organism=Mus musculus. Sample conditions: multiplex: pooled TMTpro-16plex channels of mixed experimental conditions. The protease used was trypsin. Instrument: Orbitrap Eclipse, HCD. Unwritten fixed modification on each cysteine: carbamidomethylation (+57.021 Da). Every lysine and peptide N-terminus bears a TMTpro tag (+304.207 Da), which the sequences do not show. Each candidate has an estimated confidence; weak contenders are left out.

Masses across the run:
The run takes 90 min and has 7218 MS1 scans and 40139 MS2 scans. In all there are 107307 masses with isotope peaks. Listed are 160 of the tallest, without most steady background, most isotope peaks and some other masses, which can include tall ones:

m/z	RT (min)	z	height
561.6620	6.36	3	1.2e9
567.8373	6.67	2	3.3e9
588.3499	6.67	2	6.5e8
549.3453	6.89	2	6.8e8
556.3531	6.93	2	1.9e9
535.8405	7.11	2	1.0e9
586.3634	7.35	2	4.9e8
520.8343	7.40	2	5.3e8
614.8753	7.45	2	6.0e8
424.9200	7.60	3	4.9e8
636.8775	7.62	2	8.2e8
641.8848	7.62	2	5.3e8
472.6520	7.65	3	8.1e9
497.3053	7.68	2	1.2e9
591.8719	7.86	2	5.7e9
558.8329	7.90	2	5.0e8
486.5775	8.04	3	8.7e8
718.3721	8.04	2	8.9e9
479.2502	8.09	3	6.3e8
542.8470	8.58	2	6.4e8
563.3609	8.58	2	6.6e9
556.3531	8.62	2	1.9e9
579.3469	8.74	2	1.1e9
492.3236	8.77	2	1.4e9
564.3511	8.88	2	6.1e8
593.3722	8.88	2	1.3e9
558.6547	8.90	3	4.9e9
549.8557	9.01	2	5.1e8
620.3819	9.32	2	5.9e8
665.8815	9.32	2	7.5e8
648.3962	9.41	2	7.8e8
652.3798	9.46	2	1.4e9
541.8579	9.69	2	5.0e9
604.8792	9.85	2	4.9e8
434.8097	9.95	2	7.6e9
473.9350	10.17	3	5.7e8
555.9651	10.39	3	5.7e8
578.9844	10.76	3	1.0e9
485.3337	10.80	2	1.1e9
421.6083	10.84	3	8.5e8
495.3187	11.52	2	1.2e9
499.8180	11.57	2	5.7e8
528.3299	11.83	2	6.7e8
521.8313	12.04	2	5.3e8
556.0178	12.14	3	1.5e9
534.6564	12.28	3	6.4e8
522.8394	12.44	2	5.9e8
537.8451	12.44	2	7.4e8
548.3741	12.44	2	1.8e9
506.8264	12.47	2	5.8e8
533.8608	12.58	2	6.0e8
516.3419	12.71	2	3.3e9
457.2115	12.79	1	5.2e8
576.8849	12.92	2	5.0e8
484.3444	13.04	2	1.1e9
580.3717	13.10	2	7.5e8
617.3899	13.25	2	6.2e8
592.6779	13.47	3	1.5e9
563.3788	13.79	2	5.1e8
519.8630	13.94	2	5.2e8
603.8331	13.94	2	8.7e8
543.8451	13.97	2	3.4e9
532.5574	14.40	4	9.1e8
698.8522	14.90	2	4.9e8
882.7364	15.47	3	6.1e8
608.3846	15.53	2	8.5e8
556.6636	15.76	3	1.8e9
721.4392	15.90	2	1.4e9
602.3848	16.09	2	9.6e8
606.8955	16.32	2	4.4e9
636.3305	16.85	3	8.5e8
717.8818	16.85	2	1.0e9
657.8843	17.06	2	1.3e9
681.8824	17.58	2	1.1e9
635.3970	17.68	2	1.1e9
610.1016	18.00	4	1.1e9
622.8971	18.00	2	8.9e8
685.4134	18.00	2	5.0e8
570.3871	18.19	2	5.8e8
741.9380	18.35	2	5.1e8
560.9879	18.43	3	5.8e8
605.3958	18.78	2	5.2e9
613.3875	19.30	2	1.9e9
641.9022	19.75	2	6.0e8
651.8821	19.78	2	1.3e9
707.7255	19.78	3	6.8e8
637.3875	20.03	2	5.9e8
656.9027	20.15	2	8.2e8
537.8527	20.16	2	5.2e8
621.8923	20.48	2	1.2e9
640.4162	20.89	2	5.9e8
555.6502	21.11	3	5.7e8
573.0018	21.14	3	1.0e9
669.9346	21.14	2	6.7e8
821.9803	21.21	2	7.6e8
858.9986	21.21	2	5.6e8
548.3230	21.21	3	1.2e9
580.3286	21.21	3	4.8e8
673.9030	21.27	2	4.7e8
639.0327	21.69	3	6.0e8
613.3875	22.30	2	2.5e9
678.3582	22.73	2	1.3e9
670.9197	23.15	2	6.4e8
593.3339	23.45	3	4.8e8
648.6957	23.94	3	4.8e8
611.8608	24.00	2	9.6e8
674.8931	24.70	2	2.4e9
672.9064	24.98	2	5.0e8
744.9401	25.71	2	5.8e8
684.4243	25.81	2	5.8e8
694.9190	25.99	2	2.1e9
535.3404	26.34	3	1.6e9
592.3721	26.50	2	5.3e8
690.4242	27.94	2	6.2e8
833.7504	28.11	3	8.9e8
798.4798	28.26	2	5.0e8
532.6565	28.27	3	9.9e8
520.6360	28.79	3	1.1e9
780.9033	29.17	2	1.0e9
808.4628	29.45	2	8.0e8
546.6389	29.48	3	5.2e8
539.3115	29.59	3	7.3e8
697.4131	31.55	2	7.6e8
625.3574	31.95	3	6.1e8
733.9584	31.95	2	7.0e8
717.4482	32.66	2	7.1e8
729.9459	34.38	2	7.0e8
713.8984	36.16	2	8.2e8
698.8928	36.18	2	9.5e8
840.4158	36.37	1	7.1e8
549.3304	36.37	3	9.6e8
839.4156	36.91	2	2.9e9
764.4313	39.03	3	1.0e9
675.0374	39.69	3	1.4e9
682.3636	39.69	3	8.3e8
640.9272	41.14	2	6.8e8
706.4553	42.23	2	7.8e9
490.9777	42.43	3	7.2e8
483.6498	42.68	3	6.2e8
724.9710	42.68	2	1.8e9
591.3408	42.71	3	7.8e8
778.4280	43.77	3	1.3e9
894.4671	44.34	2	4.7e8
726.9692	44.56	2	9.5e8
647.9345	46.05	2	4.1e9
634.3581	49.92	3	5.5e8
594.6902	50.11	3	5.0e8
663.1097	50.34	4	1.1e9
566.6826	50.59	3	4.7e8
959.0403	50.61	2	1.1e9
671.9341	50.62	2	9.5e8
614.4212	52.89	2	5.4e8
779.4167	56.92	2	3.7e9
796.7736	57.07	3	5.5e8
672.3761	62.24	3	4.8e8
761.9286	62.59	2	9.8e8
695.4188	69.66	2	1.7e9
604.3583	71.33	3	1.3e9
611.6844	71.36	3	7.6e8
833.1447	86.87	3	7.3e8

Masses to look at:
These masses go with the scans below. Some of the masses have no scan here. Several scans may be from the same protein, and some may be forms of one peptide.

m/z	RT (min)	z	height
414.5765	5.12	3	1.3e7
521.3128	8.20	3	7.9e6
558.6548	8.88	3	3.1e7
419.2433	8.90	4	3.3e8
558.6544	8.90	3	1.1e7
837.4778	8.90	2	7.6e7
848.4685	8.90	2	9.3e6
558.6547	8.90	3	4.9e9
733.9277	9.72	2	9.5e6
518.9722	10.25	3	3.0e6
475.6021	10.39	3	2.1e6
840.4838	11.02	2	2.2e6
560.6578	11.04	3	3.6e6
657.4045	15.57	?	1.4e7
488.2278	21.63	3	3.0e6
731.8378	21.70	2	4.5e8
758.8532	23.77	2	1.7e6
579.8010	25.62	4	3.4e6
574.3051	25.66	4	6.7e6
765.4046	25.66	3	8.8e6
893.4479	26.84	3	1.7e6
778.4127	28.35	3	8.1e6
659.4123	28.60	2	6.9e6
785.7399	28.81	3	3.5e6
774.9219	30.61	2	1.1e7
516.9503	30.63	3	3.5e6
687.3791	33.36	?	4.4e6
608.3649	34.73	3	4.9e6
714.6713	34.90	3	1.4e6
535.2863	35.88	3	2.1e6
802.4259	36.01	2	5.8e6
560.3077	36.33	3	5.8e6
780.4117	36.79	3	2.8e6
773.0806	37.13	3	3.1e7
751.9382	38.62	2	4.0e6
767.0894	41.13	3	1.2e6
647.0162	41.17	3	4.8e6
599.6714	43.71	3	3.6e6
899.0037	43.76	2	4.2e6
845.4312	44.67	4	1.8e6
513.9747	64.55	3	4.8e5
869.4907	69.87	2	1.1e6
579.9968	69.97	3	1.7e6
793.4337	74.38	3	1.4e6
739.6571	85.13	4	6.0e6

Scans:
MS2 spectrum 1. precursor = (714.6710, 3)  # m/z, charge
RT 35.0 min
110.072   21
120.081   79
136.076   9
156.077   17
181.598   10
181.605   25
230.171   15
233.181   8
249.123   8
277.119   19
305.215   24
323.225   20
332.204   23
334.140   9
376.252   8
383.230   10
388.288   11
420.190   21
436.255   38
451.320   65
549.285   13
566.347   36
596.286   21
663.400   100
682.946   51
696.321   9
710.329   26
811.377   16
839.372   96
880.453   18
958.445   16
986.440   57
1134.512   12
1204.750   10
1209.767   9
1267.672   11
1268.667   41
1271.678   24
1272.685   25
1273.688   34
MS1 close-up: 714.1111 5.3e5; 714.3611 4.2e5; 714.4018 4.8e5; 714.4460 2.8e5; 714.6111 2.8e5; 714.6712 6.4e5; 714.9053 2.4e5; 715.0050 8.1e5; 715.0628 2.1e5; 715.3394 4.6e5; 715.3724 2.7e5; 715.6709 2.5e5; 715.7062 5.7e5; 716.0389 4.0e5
Peak labels: y1 +K = 451.320; y2 +D = 566.347; y3 +P = 663.400; y3++ = 332.204; y5 +GC = 880.453; b1 +M = 436.255; b2 +C = 596.286; b3 +N = 710.329; b4 +E = 839.372; b5 +F = 986.440; a4 = 811.377; a5 = 958.445; internal EF-CO = 249.123; internal EF = 277.119; internal FEG = 334.140; imm F = 120.081; cleaved tag = 305.215
Assignment: MCNEFFEGCPDK
ID confidence: 99%

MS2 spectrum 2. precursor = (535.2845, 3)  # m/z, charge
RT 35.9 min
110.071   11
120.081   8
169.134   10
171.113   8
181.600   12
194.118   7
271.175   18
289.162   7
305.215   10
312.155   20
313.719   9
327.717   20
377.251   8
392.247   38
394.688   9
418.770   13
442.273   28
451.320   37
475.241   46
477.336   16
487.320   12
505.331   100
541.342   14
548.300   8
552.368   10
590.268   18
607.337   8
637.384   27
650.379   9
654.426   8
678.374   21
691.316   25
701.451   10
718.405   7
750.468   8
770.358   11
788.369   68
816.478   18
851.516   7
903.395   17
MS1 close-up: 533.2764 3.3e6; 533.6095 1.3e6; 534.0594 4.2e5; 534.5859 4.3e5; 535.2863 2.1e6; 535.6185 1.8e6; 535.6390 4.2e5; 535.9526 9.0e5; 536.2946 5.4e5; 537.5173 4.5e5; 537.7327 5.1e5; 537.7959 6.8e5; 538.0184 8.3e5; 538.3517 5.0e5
Peak labels: y3 +GGR = 289.162; y4 +W = 475.241; y5 +D = 590.268; y6 +T = 691.316; y7 +P = 788.369; y7++ = 394.688; y8 +D = 903.395; b1 +S = 392.247; b2 +I = 505.331; b4 +PV = 701.451; b5 +D = 816.478; y7-H2O = 770.358; b2-H2O = 487.320; a2 = 477.336; internal PVD = 312.155; cleaved tag = 305.215
Assignment: SIPVDPTDWGGR
ID confidence: 99%

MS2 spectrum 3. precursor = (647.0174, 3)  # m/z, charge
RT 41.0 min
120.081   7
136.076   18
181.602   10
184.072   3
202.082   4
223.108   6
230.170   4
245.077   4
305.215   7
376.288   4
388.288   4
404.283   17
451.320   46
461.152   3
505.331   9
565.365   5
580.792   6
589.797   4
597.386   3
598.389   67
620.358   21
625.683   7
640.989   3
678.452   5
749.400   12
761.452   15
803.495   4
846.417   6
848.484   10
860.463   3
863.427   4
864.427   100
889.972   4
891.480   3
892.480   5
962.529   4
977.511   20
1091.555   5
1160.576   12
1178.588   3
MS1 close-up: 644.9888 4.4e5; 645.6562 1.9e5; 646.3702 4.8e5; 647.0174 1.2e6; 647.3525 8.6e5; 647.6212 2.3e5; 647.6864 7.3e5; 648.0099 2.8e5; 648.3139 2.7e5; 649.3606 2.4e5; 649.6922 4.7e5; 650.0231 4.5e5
Peak labels: y1 +K = 451.320; y2 +F = 598.389; y3 +Y = 761.452; y4 +S = 848.484; y5 +N = 962.529; b1 +V = 404.283; b2 +T = 505.331; b3 +D = 620.358; b4 +E = 749.400; b5 +D = 864.427; b6 +L = 977.511; b7 +N = 1091.555; b8 +S = 1178.588; b5-H2O = 846.417; b8-H2O = 1160.576; a1 = 376.288; internal NS-H2O = 184.072; internal NS = 202.082; internal DE = 245.077; internal TDED = 461.152; imm F = 120.081; imm Y = 136.076; cleaved tag = 305.215
Assignment: VTDEDLNSYFK
ID confidence: 99%

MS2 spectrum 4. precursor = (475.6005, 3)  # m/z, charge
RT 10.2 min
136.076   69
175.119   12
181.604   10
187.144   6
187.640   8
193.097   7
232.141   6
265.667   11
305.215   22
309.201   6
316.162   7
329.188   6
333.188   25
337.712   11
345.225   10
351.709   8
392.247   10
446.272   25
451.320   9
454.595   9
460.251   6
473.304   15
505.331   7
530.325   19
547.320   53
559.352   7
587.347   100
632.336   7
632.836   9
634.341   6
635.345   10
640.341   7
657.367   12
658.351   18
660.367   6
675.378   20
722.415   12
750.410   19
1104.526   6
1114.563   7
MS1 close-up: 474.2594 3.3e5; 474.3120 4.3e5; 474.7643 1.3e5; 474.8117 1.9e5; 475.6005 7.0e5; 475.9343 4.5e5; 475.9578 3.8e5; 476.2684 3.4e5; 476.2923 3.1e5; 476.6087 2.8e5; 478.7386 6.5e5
Peak labels: y1 +R = 175.119; y2 +G = 232.141; y3 +T = 333.188; y4 +I = 446.272; y5 +T = 547.320; y6 +Q = 675.378; b2 +PA = 473.304; b3 +G = 530.325; b4 +G = 587.347; b5 +Y = 750.410; y3-NH3 = 316.162; y6-H2O = 657.367; y6-NH3 = 658.351; y6-H2O++ = 329.188; a4 = 559.352; a5 = 722.415; imm Y = 136.076; cleaved tag = 305.215
Assignment: PAGGYQTITGR
ID confidence: 99%

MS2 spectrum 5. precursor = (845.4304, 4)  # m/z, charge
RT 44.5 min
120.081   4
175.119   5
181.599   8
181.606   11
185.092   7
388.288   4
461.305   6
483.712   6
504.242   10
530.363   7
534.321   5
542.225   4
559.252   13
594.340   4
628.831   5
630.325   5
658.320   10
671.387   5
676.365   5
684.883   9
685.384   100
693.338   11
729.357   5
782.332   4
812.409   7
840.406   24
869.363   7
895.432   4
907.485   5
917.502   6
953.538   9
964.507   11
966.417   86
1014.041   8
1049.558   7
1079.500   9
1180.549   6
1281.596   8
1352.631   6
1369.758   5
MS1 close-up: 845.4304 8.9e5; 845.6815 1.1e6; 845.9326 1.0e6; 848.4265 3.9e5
Peak labels: y1 +R = 175.119; y4 +EAE = 504.242; y6 +YD = 782.332; y7 +S = 869.363; y8 +P = 966.417; y8++ = 483.712; y9 +L = 1079.500; y10 +T = 1180.549; y11 +T = 1281.596; y12 +A = 1352.631; b4 = 693.338; b5 +F = 840.406; b7 +PK = 1369.758; b7++ = 685.384; b11++ = 907.485; b12++ +N = 964.507; b13++ +V = 1014.041; b14++ +A = 1049.558; a5 = 812.409; internal PS = 185.092; internal PK = 530.363; internal PPSYN = 559.252; internal PPSYNV = 658.320; imm F = 120.081
Assignment: DESGFPKPPSYNVATTLPSYDEAER
ID confidence: 99%

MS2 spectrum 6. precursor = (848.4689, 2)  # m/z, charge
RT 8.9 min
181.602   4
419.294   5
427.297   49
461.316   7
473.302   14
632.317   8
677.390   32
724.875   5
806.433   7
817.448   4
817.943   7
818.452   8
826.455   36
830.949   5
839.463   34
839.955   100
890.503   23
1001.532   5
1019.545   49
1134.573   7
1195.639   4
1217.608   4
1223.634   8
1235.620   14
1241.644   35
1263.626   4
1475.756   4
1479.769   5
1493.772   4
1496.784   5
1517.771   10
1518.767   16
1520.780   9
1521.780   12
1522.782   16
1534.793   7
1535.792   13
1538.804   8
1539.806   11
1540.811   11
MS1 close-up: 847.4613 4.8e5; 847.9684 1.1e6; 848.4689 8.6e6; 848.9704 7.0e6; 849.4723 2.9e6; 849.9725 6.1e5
Peak labels: -
Assignment: no reliable match

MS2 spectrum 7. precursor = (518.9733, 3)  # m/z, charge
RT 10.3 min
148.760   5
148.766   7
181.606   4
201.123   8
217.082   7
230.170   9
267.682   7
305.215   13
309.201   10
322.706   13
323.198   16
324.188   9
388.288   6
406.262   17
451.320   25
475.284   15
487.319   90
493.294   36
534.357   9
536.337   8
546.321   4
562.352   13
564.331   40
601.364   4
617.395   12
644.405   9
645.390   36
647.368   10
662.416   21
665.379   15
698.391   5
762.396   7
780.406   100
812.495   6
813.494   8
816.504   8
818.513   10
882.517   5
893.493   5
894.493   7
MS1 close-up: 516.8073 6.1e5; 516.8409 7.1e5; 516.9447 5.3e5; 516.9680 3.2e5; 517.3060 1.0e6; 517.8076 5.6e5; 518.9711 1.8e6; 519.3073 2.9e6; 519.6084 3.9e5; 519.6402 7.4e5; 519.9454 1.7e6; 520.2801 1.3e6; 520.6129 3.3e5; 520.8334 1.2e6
Peak labels: y1 +K = 451.320; y2 +T[-18.0106] = 534.357; y2++ = 267.682; y3 +Q = 662.416; b1 +T = 406.262; b2 +S = 493.294; b3 +A = 564.331; b4 +T = 665.379; b5 +D = 780.406; b6 +L = 893.493; y3-H2O = 644.405; y3-NH3 = 645.390; y3-H2O++ = 322.706; y3-NH3++ = 323.198; b2-H2O = 475.284; b3-H2O = 546.321; b4-H2O = 647.368; b5-H2O = 762.396; a3 = 536.337; internal TD = 217.082; cleaved tag = 305.215
Assignment: TSATDLQT[-18.0106]K
ID confidence: 90%

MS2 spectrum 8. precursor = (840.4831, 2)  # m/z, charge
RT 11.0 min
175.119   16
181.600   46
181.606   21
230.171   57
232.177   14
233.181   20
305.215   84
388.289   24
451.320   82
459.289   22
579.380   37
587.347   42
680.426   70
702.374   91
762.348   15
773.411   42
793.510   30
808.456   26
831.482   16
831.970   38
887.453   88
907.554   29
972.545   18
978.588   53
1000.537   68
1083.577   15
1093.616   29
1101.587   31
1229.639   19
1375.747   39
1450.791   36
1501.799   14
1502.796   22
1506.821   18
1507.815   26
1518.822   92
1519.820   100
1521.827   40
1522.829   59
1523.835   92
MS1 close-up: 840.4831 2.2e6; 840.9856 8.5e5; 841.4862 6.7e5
Peak labels: y1 +K = 451.320; y2 +Q = 579.380; y3 +T = 680.426; y4 +L = 793.510; y5 +N = 907.554; y6 +A = 978.588; y7 +D = 1093.616; b2 +PG = 459.289; b3 +Q = 587.347; b4 +D = 702.374; b5 +A = 773.411; b6 +N = 887.453; b7 +L = 1000.537; b8 +T = 1101.587; b9 +Q = 1229.639; b8-H2O = 1083.577; a7 = 972.545; parent-H2O++ = 831.482; parent-NH3++ = 831.970; cleaved tag = 305.215
Assignment: PGQDANLTQK
ID confidence: 99%

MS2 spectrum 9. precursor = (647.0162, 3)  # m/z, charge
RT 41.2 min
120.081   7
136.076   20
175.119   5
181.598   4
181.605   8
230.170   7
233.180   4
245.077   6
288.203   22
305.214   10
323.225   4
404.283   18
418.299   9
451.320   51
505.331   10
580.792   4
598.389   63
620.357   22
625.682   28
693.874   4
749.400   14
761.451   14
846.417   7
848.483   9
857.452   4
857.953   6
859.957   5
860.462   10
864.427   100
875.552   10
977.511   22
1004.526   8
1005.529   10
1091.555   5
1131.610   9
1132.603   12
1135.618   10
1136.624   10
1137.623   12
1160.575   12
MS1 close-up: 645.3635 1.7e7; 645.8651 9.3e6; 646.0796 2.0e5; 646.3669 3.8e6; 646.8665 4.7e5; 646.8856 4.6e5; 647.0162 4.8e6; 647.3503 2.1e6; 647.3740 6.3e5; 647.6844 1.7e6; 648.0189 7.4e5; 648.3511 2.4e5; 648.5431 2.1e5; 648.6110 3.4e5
The same precursor as scan 3 and at about the same time. Shared peaks include that scan's b4, b5, b6, b7, y1, y2, y3 and y4.
Peak labels: y1 +K = 451.320; y2 +F = 598.389; y3 +Y = 761.451; y4 +S = 848.483; b1 +V = 404.283; b2 +T = 505.331; b3 +D = 620.357; b4 +E = 749.400; b5 +D = 864.427; b6 +L = 977.511; b7 +N = 1091.555; b5-H2O = 846.417; b8-H2O = 1160.575; internal DE = 245.077; imm F = 120.081; imm Y = 136.076; cleaved tag = 305.214
Assignment: VTDEDLNSYFK
ID confidence: 99%

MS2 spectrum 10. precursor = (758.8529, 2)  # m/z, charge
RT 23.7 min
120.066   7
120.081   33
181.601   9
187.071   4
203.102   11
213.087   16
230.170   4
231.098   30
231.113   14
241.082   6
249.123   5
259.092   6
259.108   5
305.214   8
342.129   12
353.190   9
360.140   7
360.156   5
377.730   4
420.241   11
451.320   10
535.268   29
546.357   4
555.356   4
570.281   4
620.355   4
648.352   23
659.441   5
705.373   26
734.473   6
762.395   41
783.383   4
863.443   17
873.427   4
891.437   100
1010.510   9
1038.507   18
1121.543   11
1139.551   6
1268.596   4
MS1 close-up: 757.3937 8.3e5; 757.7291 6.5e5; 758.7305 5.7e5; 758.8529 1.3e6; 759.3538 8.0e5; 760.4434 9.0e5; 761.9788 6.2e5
Peak labels: y1 +T = 120.066; b1 +D = 420.241; b2 +D = 535.268; b3 +L = 648.352; b4 +G = 705.373; b5 +G = 762.395; b6 +E = 891.437; b7 +F = 1038.507; b8 +T = 1139.551; b9 +E = 1268.596; y2-H2O = 231.098; y3-H2O = 360.140; b6-H2O = 873.427; b8-H2O = 1121.543; a3 = 620.355; a6 = 863.443; a7 = 1010.510; internal GE = 187.071; internal FT-H2O = 231.113; internal EE-H2O = 241.082; internal FT = 249.123; internal EE = 259.092; imm F = 120.081; cleaved tag = 305.214
Assignment: DDLGGEFTEET
ID confidence: 99%

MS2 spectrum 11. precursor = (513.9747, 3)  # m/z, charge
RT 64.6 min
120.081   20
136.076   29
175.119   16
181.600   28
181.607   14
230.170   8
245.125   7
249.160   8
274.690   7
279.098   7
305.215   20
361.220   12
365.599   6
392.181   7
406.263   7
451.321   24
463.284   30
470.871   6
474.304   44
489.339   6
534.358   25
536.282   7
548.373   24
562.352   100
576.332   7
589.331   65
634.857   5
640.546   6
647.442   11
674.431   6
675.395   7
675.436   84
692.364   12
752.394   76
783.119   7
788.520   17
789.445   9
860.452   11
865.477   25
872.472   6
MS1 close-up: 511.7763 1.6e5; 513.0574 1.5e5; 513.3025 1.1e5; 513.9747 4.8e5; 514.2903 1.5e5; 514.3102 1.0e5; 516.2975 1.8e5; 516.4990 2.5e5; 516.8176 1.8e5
Peak labels: y1 +R = 175.119; y3 +VS = 361.220; y4 +L = 474.304; y5 +D = 589.331; y6 +Y = 752.394; y7 +L = 865.477; b1 +T = 406.263; b2 +G = 463.284; b3 +V = 562.352; b4 +L = 675.436; b5 +L = 788.520; y2-NH3 = 245.125; a3 = 534.358; a4 = 647.442; internal YD = 279.098; internal LYD = 392.181; imm Y = 136.076; cleaved tag = 305.215
Assignment: TGVLLYDLVSR
ID confidence: 99%

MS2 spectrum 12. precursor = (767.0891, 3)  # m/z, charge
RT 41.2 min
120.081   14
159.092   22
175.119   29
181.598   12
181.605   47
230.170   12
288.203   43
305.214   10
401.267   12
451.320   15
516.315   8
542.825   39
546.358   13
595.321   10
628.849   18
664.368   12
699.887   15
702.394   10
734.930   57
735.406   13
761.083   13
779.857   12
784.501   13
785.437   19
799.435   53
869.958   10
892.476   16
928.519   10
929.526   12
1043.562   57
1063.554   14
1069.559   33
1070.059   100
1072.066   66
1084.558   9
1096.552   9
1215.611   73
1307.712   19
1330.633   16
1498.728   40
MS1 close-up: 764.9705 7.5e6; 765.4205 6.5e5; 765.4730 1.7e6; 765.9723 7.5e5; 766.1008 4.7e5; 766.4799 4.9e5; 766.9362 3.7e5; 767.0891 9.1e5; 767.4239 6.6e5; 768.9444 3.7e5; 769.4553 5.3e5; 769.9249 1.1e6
Peak labels: y1 +R = 175.119; y2 +I = 288.203; y4 +VE = 516.315; y5 +W = 702.394; y9 = 1043.562; y11 +GD = 1215.611; y12 +D = 1330.633; y14 +PA = 1498.728; b2 +LQ = 546.358; b4++ +VR = 401.267; b7++ +PAD = 542.825; b9++ +GD = 628.849; b10++ +A = 664.368; b11++ +A = 699.887; b12++ +A = 735.406; b13++ +Q = 799.435; b14++ +W = 892.476; b4-NH3 = 784.501; parent-H2O+++ = 761.083; imm W = 159.092; cleaved tag = 305.214
Assignment: LQVRPADGDAAAQWVEIR
ID confidence: 99%

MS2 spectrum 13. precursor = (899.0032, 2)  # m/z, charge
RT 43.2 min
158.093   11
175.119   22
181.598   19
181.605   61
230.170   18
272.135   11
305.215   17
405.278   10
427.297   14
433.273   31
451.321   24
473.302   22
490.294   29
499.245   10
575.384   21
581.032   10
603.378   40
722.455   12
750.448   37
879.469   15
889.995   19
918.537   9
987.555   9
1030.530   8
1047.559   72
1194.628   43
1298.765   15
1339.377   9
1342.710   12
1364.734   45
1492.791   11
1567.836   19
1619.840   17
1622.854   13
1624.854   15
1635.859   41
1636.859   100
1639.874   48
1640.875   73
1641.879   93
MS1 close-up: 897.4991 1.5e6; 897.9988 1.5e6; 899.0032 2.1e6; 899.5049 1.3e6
Peak labels: y1 +R = 175.119; y7 = 879.469; y9 +PA = 1047.559; y10 +F = 1194.628; y12 +GI = 1364.734; b1 +Q = 433.273; b2 +G = 490.294; b3 +I = 603.378; b4 +F = 750.448; b6 +PA = 918.537; y1-NH3 = 158.093; y2-NH3 = 272.135; y9-NH3 = 1030.530; b7-H2O = 987.555; a1 = 405.278; a3 = 575.384; a4 = 722.455; parent-H2O++ = 889.995; cleaved tag = 305.215
Assignment: QGIFPASYVQINR
ID confidence: 99%

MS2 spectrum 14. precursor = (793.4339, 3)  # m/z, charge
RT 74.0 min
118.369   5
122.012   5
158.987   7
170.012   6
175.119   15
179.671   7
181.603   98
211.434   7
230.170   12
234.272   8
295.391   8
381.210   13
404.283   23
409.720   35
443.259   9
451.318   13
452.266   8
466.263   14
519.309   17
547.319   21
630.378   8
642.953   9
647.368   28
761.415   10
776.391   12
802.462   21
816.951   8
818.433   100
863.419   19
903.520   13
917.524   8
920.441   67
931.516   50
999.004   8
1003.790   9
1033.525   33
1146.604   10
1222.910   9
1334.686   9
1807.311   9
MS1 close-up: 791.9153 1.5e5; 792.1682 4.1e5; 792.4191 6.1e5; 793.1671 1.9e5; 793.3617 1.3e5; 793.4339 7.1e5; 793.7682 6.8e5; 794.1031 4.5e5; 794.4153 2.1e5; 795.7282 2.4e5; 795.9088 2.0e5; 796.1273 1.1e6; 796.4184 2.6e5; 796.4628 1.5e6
Peak labels: y1 +R = 175.119; y5 = 547.319; y7 +ND = 776.391; y8 +S = 863.419; y9 +G = 920.441; y10 +L = 1033.525; y11 +L = 1146.604; y13 +ST = 1334.686; b1 +V = 404.283; b2 +D = 519.309; b3 +Q = 647.368; b4 +N = 761.415; b5 +G = 818.433; b6 +I = 931.516; a6 = 903.520
Assignment: VDQNGIISTLLGSNDLTSAR
ID confidence: 99%

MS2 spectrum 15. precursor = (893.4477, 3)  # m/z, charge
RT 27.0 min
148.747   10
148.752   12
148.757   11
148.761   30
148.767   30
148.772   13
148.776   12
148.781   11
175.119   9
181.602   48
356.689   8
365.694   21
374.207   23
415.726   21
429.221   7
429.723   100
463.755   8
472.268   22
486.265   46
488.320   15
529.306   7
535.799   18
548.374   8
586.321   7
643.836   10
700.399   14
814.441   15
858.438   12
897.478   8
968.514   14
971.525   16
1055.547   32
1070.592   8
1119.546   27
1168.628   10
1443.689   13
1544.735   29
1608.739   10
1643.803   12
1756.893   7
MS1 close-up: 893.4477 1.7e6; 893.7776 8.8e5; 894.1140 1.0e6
Peak labels: y1 +R = 175.119; y4 +TVL = 488.320; y6 +PD = 700.399; y7 +N = 814.441; y10 +SAM[+15.9949] = 1119.546; y14 = 1608.739; b2 +SH = 529.306; b4++ +SN = 365.694; b5 +Q = 858.438; b5++ = 429.723; b6 +L = 971.525; b6++ = 486.265; b7 +V = 1070.592; b7++ = 535.799; b8++ +T = 586.321; b9++ +D = 643.836; y8-CH4SO = 897.478; y9-CH4SO = 968.514; y10-CH4SO = 1055.547; y11-CH4SO = 1168.628; y13-CH4SO = 1443.689; y14-CH4SO = 1544.735; y15-CH4SO = 1643.803; y16-CH4SO = 1756.893; b4-H2O++ = 356.689
Assignment: SHSNQLVTDCISAM[+15.9949]NPDTVLR
ID confidence: 99%

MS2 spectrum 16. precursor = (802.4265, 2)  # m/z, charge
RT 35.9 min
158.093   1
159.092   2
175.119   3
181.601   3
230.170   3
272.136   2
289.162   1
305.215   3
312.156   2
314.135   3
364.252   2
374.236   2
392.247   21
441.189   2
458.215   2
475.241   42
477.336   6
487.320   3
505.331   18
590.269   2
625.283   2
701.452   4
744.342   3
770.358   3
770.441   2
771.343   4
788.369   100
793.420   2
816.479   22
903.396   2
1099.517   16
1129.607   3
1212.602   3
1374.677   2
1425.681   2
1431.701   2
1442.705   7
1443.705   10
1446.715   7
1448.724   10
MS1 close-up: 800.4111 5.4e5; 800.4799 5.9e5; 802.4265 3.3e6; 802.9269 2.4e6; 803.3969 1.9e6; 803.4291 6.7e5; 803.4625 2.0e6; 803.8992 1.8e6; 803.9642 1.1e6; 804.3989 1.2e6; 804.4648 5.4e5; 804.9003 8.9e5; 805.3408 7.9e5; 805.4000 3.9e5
Same neutral mass as scan 2, in a different charge state and at about the same time. The peaks in common include scan 2's b2, b4, b5, y3, y4, y5, y7 and y8.
Peak labels: y1 +R = 175.119; y3 +GG = 289.162; y4 +W = 475.241; y5 +D = 590.269; y7 +PT = 788.369; y8 +D = 903.396; y10 +PV = 1099.517; y11 +I = 1212.602; b1 +S = 392.247; b2 +I = 505.331; b4 +PV = 701.452; b5 +D = 816.479; b8 +PTD = 1129.607; y1-NH3 = 158.093; y3-NH3 = 272.136; y4-NH3 = 458.215; y7-H2O = 770.358; y7-NH3 = 771.343; b2-H2O = 487.320; a1 = 364.252; a2 = 477.336; parent-H2O++ = 793.420; internal PVD = 312.156; internal DPT = 314.135; internal PVDPTD = 625.283; imm W = 159.092; cleaved tag = 305.215
Assignment: SIPVDPTDWGGR
ID confidence: 99%

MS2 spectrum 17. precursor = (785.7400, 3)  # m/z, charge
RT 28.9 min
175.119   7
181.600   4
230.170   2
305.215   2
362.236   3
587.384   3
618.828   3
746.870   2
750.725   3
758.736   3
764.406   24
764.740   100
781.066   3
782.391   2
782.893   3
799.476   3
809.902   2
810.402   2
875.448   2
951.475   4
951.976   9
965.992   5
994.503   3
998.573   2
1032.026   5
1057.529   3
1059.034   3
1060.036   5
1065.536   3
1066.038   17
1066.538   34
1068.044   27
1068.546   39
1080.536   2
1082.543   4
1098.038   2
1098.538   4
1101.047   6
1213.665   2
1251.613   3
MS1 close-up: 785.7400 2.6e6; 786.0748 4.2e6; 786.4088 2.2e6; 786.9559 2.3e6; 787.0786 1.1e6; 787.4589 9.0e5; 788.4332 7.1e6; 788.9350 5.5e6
Peak labels: y1 +R = 175.119; y7 = 799.476; y9 +AQ = 998.573; y11 +SQ = 1213.665; y13++ +QE[+21.9819] = 746.870; y14++ +A = 782.391; y16++ +VS = 875.448; b1 +G = 362.236; parent-CH4SO+++ = 764.406; cleaved tag = 305.215; y14++ M+1 = 782.893
Assignment: GPM[+15.9949]VSAQESQAQAILQQAR with a sodium ion in place of a proton (+21.982 Da) (unlocalised)
ID confidence: 40%

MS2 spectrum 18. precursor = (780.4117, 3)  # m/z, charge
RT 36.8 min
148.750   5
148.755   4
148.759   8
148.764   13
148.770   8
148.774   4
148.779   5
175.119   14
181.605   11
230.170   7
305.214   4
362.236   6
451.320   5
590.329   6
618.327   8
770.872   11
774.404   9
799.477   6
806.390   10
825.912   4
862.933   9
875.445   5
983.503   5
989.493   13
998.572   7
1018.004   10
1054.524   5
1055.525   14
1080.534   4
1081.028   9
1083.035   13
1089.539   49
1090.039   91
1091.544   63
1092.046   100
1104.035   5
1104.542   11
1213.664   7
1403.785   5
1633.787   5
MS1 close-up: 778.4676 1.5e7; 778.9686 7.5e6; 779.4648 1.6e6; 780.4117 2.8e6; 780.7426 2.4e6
Peak labels: y1 +R = 175.119; y7 = 799.477; y9 +AQ = 998.572; y11 +SQ = 1213.664; y15++ = 825.912; y16++ +V = 875.445; y18++ +PM = 989.493; b1 +G = 362.236; b3 +PM = 590.329; y15-NH3 = 1633.787; parent-H2O+++ = 774.404; cleaved tag = 305.214
Assignment: GPMVSAQESQAQAILQQAR plus a sodium ion in place of a proton (+21.982 Da), site not determined
ID confidence: 40%

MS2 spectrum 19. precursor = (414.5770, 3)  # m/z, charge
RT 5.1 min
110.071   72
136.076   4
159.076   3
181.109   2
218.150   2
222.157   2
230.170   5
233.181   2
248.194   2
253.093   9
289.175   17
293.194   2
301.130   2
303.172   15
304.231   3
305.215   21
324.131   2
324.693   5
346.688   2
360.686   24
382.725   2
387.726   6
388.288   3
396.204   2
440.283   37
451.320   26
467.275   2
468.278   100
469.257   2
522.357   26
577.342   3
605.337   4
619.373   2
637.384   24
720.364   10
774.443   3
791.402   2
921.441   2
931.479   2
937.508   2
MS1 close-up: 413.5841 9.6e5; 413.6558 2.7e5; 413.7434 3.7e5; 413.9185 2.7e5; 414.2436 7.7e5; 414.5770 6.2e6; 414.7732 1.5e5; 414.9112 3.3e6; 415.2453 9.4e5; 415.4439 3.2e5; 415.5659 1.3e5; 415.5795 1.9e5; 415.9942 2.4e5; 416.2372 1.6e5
Peak labels: -
Assignment: unassigned

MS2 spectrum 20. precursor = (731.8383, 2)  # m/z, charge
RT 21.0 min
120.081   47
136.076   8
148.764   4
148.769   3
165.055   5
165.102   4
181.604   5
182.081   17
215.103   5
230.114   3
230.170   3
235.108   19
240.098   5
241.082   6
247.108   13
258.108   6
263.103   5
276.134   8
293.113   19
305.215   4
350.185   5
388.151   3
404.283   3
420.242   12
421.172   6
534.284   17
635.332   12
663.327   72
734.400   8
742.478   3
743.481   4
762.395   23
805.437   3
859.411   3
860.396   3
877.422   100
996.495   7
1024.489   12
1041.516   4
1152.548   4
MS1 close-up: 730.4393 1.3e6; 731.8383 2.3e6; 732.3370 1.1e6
Peak labels: y1 +Y = 182.081; b1 +D = 420.242; b2 +N = 534.284; b3 +E = 663.327; b4 +V = 762.395; b5 +D = 877.422; b6 +F = 1024.489; b7 +Q = 1152.548; y2-H2O = 293.113; y3-H2O = 421.172; b5-H2O = 859.411; b5-NH3 = 860.396; a3 = 635.332; a4 = 734.400; a6 = 996.495; internal VD = 215.103; internal QE-CO = 230.114; internal DF-CO = 235.108; internal QE-H2O = 240.098; internal QE = 258.108; internal DF = 263.103; internal FQ = 276.134; imm F = 120.081; imm Y = 136.076; cleaved tag = 305.215
Assignment: DNEVDFQEY
ID confidence: 99%

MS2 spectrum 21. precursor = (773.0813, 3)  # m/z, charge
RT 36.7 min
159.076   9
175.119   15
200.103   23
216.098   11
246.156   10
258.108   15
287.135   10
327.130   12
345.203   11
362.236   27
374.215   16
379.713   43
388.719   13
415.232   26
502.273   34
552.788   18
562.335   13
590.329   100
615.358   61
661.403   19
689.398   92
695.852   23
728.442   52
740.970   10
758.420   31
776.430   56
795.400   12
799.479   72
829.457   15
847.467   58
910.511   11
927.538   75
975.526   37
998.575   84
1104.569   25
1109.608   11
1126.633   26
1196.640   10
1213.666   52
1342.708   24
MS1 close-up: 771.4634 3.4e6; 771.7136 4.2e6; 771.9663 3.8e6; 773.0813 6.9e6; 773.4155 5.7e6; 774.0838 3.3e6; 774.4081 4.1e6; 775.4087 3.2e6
Peak labels: y1 +R = 175.119; y2 +A = 246.156; y3 +Q = 374.215; y4 +Q = 502.273; y5 +L = 615.358; y6 +I = 728.442; y7 +A = 799.479; y8 +Q = 927.538; y9 +A = 998.575; y10 +Q = 1126.633; y11 +S = 1213.666; y12 +E = 1342.708; b1 +G = 362.236; b3 +PM = 590.329; b4 +V = 689.398; b5 +S = 776.430; b6 +A = 847.467; b7 +Q = 975.526; b8 +E = 1104.569; y8-NH3 = 910.511; y10-NH3 = 1109.608; y11-NH3 = 1196.640; b5-H2O = 758.420; b6-H2O = 829.457; a3 = 562.335; a4 = 661.403; internal SA = 159.076; internal AQ = 200.103; internal SQ = 216.098; internal QE = 258.108; internal SAQ = 287.135
Assignment: GPMVSAQESQAQAILQQAR
ID confidence: 99%

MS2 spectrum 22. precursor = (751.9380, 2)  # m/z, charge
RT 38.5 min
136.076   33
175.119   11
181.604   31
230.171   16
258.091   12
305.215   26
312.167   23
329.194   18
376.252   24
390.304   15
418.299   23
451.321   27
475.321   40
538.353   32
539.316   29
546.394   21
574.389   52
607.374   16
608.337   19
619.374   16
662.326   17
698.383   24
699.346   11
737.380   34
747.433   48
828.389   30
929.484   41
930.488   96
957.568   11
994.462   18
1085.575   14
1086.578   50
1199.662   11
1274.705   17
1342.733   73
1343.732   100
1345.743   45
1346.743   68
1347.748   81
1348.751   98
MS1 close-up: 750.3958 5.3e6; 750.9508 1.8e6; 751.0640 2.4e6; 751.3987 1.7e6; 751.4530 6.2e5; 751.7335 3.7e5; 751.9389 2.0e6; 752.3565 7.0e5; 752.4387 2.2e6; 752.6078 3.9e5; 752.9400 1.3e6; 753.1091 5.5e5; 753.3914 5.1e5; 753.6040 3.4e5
Peak labels: y1 +R = 175.119; y3 +PG = 329.194; y6 +P[+15.9949]GY = 662.326; y9 +PGL = 929.484; y11 +GV = 1085.575; b1 +L = 418.299; b2 +G = 475.321; b3 +V = 574.389; y3-NH3 = 312.167; a1 = 390.304; a3 = 546.394; imm Y = 136.076; cleaved tag = 305.215
Assignment: LGVPGLP[+15.9949]GYPGR
ID confidence: 70%

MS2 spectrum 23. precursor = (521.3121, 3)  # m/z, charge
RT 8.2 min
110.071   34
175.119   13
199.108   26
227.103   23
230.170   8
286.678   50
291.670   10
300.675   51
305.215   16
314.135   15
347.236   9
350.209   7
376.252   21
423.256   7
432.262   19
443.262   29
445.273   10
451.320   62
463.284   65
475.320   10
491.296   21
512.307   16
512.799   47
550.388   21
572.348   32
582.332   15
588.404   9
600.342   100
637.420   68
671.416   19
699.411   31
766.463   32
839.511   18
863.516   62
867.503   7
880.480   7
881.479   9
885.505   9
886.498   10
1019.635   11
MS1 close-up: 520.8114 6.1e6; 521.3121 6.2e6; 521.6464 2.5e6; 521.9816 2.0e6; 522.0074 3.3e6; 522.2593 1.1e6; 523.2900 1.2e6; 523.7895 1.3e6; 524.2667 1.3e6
Peak labels: y1 +K = 451.320; y2 +V = 550.388; y3 +S = 637.420; y4 +E = 766.463; y5 +P = 863.516; y5++ = 432.262; b1 +A = 376.252; b2 +S = 463.284; b3 +H = 600.342; b3++ = 300.675; b4 +V = 699.411; b4++ = 350.209; y5-H2O++ = 423.256; b2-H2O = 445.273; b3-H2O = 582.332; b3-H2O++ = 291.670; a3 = 572.348; a4 = 671.416; internal PE-CO = 199.108; internal PE = 227.103; internal PES = 314.135; imm H = 110.071; cleaved tag = 305.215
Assignment: ASHVPESVK
ID confidence: 99%

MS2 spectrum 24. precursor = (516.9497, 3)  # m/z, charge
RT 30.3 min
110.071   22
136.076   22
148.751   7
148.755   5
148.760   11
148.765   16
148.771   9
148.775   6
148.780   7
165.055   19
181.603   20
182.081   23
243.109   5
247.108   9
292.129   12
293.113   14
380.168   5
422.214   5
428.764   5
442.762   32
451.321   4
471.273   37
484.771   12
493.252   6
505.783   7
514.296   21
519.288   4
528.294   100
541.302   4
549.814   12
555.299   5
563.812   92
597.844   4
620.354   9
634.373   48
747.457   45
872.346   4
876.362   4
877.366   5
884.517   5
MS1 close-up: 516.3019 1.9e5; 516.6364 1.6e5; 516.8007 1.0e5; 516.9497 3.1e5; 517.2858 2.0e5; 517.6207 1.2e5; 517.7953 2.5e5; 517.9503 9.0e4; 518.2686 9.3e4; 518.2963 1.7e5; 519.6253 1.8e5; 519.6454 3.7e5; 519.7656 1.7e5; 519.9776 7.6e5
Peak labels: y1 +Y = 182.081; b3 +LTD = 634.373; b4 +I = 747.457; b5 +H = 884.517; b5++ = 442.762; b6++ +G = 471.273; b7++ +N = 528.294; b8++ +A = 563.812; b9++ +L = 620.354; y2-H2O = 292.129; y2-NH3 = 293.113; b7-H2O++ = 519.288; b8-NH3++ = 555.299; internal GNA = 243.109; internal HGNA = 380.168; internal IHGN = 422.214; imm H = 110.071; imm Y = 136.076
Assignment: LTDIHGNALQY
ID confidence: 99%

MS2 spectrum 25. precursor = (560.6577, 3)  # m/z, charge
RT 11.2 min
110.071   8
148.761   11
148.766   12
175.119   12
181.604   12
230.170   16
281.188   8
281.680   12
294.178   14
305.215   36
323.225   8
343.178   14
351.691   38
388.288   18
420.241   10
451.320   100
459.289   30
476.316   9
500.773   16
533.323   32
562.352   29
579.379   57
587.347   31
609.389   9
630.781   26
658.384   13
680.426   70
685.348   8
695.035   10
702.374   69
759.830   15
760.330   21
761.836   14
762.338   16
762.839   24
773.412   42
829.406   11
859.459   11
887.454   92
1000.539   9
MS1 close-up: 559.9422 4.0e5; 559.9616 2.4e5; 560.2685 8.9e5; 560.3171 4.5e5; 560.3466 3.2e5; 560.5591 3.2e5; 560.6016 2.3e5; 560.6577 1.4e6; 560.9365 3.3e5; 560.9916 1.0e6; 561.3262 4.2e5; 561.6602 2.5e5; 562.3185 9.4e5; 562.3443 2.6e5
Same neutral mass as scan 8, at another charge and at about the same time. Shared peaks include scan 8's b3, b4, b5, b6, b7, y1, y2 and y3.
Peak labels: y1 +K = 451.320; y2 +Q = 579.379; y3 +T = 680.426; b2 +PG = 459.289; b3 +Q = 587.347; b4 +D = 702.374; b5 +A = 773.412; b6 +N = 887.454; b7 +L = 1000.539; y2-NH3 = 562.352; y2-NH3++ = 281.680; b4-NH3 = 685.348; a6 = 859.459; cleaved tag = 305.215
Assignment: PGQDANLTQK
ID confidence: 99%

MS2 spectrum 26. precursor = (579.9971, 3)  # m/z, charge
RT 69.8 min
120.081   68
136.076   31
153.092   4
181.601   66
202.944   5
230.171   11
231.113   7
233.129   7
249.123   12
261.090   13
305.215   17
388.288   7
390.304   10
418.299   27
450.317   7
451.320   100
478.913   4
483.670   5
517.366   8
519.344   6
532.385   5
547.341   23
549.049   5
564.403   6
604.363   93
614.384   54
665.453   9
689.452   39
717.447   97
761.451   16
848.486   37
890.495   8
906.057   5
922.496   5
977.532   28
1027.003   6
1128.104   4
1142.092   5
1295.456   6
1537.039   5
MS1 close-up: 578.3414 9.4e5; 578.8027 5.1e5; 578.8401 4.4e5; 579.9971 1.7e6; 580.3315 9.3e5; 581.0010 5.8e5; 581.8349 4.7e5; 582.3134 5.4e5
Peak labels: y1 +K = 451.320; y2 +Y = 614.384; y3 +F = 761.451; y4 +E = 890.495; b1 +L = 418.299; b2 +E = 547.341; b3 +G = 604.363; b4 +L = 717.447; b5 +M = 848.486; b6 +E = 977.532; a1 = 390.304; a2 = 519.344; a4 = 689.452; internal ME = 261.090; imm F = 120.081; imm Y = 136.076; cleaved tag = 305.215
Assignment: LEGLMEFYK
ID confidence: 99%

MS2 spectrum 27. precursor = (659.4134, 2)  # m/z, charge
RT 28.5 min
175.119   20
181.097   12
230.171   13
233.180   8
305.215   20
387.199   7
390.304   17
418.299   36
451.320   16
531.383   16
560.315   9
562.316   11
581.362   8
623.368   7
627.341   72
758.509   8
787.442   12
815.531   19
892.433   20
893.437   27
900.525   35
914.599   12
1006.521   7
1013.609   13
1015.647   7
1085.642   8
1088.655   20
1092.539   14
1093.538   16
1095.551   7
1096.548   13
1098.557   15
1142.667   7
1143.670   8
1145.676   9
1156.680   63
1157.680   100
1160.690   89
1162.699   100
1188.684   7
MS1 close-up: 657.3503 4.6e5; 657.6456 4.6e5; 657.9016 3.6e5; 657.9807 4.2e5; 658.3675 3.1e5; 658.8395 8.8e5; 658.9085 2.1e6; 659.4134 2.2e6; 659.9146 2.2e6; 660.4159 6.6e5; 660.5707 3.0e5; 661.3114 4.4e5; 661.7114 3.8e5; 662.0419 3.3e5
Peak labels: y1 +R = 175.119; y5 = 560.315; y7 +QV = 787.442; y8 +L = 900.525; b1 +L = 418.299; b2 +L = 531.383; b4 +QV = 758.509; b5 +G = 815.531; b6 +V = 914.599; b7 +T = 1015.647; y3-NH3 = 387.199; a1 = 390.304; cleaved tag = 305.215
Assignment: LLQVGVTQR
ID confidence: 99%

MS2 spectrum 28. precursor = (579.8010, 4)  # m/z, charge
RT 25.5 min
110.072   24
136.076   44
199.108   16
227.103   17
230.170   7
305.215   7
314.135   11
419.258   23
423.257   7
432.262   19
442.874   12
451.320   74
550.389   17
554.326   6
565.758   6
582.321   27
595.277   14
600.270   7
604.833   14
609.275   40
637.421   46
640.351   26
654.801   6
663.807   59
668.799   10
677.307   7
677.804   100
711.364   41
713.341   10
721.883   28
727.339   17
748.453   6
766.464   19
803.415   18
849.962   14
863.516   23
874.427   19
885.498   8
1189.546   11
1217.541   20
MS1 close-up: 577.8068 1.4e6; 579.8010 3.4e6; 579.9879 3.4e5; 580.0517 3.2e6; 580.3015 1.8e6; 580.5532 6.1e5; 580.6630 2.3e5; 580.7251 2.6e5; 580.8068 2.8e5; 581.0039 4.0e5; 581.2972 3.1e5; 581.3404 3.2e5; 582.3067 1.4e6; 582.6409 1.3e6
Peak labels: -
Assignment: not identified

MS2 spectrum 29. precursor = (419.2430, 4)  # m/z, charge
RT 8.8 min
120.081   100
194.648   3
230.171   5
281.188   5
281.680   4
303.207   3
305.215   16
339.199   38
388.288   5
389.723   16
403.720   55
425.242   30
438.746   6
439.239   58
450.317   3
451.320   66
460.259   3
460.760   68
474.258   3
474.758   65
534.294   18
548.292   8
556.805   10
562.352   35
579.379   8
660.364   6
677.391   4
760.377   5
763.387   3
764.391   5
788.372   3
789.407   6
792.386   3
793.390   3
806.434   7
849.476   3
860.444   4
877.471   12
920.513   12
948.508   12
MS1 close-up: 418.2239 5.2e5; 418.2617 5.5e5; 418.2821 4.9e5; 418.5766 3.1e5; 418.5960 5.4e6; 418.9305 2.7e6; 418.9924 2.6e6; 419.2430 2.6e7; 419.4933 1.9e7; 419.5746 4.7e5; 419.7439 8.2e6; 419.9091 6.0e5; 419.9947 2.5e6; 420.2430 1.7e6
Peak labels: y1 +K = 451.320; y2 +Q = 579.379; y7++ = 556.805; b3 +RTD = 677.391; b3++ = 339.199; b4 +E = 806.434; b4++ = 403.720; b5 +A = 877.471; b5++ = 439.239; b6 +A = 948.508; b6++ = 474.758; b7++ +F = 548.292; b3-NH3 = 660.364; b4-NH3 = 789.407; b5-NH3 = 860.444; a5 = 849.476; a6 = 920.513; imm F = 120.081; cleaved tag = 305.215
Assignment: RTDEAAFQK
ID confidence: 99%

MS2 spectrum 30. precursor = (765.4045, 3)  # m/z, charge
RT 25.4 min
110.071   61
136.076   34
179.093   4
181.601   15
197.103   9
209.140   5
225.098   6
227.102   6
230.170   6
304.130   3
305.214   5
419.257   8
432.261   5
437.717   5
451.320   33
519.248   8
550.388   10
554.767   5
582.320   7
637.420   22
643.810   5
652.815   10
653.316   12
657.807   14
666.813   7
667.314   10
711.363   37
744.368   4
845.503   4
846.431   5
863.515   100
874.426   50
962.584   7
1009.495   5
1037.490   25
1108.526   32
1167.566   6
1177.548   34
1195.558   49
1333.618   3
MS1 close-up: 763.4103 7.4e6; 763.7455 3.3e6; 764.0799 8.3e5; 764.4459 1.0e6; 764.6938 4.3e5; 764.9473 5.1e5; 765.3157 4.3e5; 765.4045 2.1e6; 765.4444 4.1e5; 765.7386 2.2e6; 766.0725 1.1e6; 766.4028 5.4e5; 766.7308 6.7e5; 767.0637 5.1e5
Relative to scan 23, this peptide measures about 732.28 Da heavier. Shared peaks include scan 23's y1, y2, y3, y5 and y5++. Moved by the same mass, divided by the ion's charge: that scan's b1 to 1108.526 (b6 here), b2 to 1195.558 (b7 here), b3++ to 666.813 (b8++ here).
Peak labels: y1 +K = 451.320; y2 +V = 550.388; y3 +S = 637.420; y5 +PE = 863.515; y5++ = 432.261; y6 +V = 962.584; b1 +N = 419.257; b2 +Y = 582.320; b3 +E = 711.363; b4 +Y = 874.426; b5 +Y = 1037.490; b6 +A = 1108.526; b7 +S = 1195.558; b8++ +H = 666.813; y5-H2O = 845.503; b7-H2O = 1177.548; b8-H2O++ = 657.807; a4 = 846.431; a5 = 1009.495; a7 = 1167.566; internal SH-CO = 197.103; internal SH = 225.098; internal PE = 227.102; imm H = 110.071; imm Y = 136.076; cleaved tag = 305.214; b8++ M+1 = 667.314
Assignment: NYEYYASHVPESVK
ID confidence: 99%

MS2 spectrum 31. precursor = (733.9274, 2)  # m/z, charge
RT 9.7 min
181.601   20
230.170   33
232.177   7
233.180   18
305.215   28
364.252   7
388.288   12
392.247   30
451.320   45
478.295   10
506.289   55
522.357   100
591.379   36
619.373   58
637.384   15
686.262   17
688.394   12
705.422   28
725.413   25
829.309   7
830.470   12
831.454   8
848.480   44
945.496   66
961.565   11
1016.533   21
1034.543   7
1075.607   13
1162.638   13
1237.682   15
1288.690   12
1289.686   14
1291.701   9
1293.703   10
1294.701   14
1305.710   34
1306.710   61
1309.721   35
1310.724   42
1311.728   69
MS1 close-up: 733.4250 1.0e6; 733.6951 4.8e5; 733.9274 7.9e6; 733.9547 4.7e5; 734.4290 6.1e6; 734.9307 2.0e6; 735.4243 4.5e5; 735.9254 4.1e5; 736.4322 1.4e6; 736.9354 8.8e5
Peak labels: y1 +K = 451.320; y2 +A = 522.357; y3 +D = 637.384; y5 +NP = 848.480; y6 +L = 961.565; y7 +N = 1075.607; b1 +S = 392.247; b2 +N = 506.289; b3 +L = 619.373; b5 +NP = 830.470; b6 +D = 945.496; b7 +A = 1016.533; y5-NH3 = 831.454; a1 = 364.252; a2 = 478.295; a3 = 591.379; parent-NH3++ = 725.413; cleaved tag = 305.215
Assignment: SNLNPDAK
ID confidence: 75%
Competing matches: SNLPNDAK - 20%
These differ by one swap of neighbours.

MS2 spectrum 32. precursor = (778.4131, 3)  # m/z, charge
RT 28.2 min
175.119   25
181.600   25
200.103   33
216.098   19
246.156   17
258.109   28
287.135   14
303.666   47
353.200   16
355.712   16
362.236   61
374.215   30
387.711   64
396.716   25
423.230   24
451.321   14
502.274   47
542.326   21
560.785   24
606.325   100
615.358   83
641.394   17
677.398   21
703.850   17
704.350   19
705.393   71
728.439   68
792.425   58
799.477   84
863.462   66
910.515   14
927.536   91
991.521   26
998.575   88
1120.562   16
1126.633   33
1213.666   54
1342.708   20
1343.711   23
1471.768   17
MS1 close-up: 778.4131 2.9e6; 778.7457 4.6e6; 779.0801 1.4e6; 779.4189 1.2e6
Compared with scan 21, this peptide measures about 16.00 Da heavier. The peaks in common include scan 21's y5, y6, y7, y8, y9, y10, y11 and y12. Shifted by that mass: that scan's b3 to 606.325, b4 to 705.393, b5 to 792.425, b6 to 863.462, b7 to 991.521.
Peak labels: y1 +R = 175.119; y2 +A = 246.156; y3 +Q = 374.215; y4 +Q = 502.274; y5 +L = 615.358; y6 +I = 728.439; y7 +A = 799.477; y8 +Q = 927.536; y9 +A = 998.575; y10 +Q = 1126.633; y11 +S = 1213.666; y12 +E = 1342.708; b1 +G = 362.236; b3 +PM[+15.9949] = 606.325; b4 +V = 705.393; b5 +S = 792.425; b6 +A = 863.462; b7 +Q = 991.521; b8 +E = 1120.562; y8-NH3 = 910.515; b3-CH4SO = 542.326; b4-CH4SO = 641.394; a4 = 677.398; internal AQ = 200.103; internal SQ = 216.098; internal QE = 258.109; internal SAQ = 287.135; y12 M+1 = 1343.711
Assignment: GPM[+15.9949]VSAQESQAQAILQQAR
ID confidence: 99%

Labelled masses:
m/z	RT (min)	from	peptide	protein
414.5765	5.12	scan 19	unlabelled	-
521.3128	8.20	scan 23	ASHVPESVK	Bpnt1
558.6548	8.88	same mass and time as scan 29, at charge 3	RTDEAAFQK	S100a4
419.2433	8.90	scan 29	RTDEAAFQK	S100a4
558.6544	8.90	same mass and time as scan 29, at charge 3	RTDEAAFQK	S100a4
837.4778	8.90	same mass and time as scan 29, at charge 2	RTDEAAFQK	S100a4
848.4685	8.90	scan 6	unlabelled	-
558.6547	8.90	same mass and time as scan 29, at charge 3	RTDEAAFQK	S100a4
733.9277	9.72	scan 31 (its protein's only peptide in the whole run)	SNLNPDAK (uncertain)	Paip2b, if the peptide is right (rests on one peptide)
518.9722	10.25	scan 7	TSATDLQT[-18.0106]K	Bpnt1
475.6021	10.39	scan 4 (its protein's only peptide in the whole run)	PAGGYQTITGR	Pja2 (rests on one peptide)
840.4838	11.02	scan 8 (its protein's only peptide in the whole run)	PGQDANLTQK	Trappc11 (rests on one peptide)
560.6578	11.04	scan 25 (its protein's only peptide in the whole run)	PGQDANLTQK	Trappc11 (rests on one peptide)
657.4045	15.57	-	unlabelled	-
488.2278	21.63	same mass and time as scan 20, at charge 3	DNEVDFQEY	S100a4
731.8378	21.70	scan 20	DNEVDFQEY	S100a4
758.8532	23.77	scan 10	DDLGGEFTEET	Col5a1
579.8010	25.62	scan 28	unlabelled	-
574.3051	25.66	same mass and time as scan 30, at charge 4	NYEYYASHVPESVK	Bpnt1
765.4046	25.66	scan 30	NYEYYASHVPESVK	Bpnt1
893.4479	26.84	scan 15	SHSNQLVTDCISAM[+15.9949]NPDTVLR	Bpnt1
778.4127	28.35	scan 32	GPM[+15.9949]VSAQESQAQAILQQAR	Col5a1
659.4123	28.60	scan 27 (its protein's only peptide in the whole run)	LLQVGVTQR	Pcyox1l (rests on one peptide)
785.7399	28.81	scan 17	GPM[+15.9949]VSAQESQAQAILQQAR with a sodium ion in place of a proton (+21.982 Da) (unlocalised) (only a guess)	Col5a1, if the peptide is right
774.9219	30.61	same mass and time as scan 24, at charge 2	LTDIHGNALQY	Bpnt1
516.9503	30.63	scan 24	LTDIHGNALQY	Bpnt1
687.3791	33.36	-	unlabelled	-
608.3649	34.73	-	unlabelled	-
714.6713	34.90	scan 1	MCNEFFEGCPDK	S100a4
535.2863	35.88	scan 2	SIPVDPTDWGGR	Sorbs3
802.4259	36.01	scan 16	SIPVDPTDWGGR	Sorbs3
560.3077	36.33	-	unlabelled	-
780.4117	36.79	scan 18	GPMVSAQESQAQAILQQAR plus a sodium ion in place of a proton (+21.982 Da), site not determined (only a guess)	Col5a1, if the peptide is right
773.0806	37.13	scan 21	GPMVSAQESQAQAILQQAR	Col5a1
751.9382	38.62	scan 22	LGVPGLP[+15.9949]GYPGR (uncertain)	Col5a1 (or a close relative), if the peptide is right
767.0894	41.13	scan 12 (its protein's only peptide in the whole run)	LQVRPADGDAAAQWVEIR	Dtd2 (rests on one peptide)
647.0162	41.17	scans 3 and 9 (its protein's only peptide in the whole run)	VTDEDLNSYFK	Hibch (rests on one peptide)
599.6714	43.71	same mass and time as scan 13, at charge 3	QGIFPASYVQINR	Sorbs3
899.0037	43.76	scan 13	QGIFPASYVQINR	Sorbs3
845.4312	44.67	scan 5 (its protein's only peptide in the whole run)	DESGFPKPPSYNVATTLPSYDEAER	Ndfip1 (rests on one peptide)
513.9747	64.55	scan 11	TGVLLYDLVSR	Qars1
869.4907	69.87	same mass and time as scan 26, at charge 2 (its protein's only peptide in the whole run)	LEGLMEFYK	Apol9b (rests on one peptide)
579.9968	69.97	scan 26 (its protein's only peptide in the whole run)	LEGLMEFYK	Apol9b (rests on one peptide)
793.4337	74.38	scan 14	VDQNGIISTLLGSNDLTSAR	Tenm3 (or a close relative)
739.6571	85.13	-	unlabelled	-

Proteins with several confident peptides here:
- Scans 1, 20 and 29: 3 peptides of Protein S100-A4 (S100a4, P07091). These scans cover residues 49-57, 67-75 and 85-96 of its 101 residues.
- Scans 2, 13 and 16: 2 peptides of Vinexin (Sorbs3, Q9R1Z8). These scans cover residues 566-578 and 611-622 of its 733 residues.
- Scans 7, 15, 23, 24 and 30: 5 peptides of 3'(2'),5'-bisphosphate nucleotidase 1 (Bpnt1, Q9Z0S1). These scans cover residues 41-49, 197-217, 262-272 and 290-303 of its 308 residues.
- Scans 10, 21 and 32: 2 peptides of Collagen alpha-1(V) chain (Col5a1, O88207). These scans cover residues 394-404 and 536-554 of its 1838 residues. Scans 17, 18 and 22 may belong here too.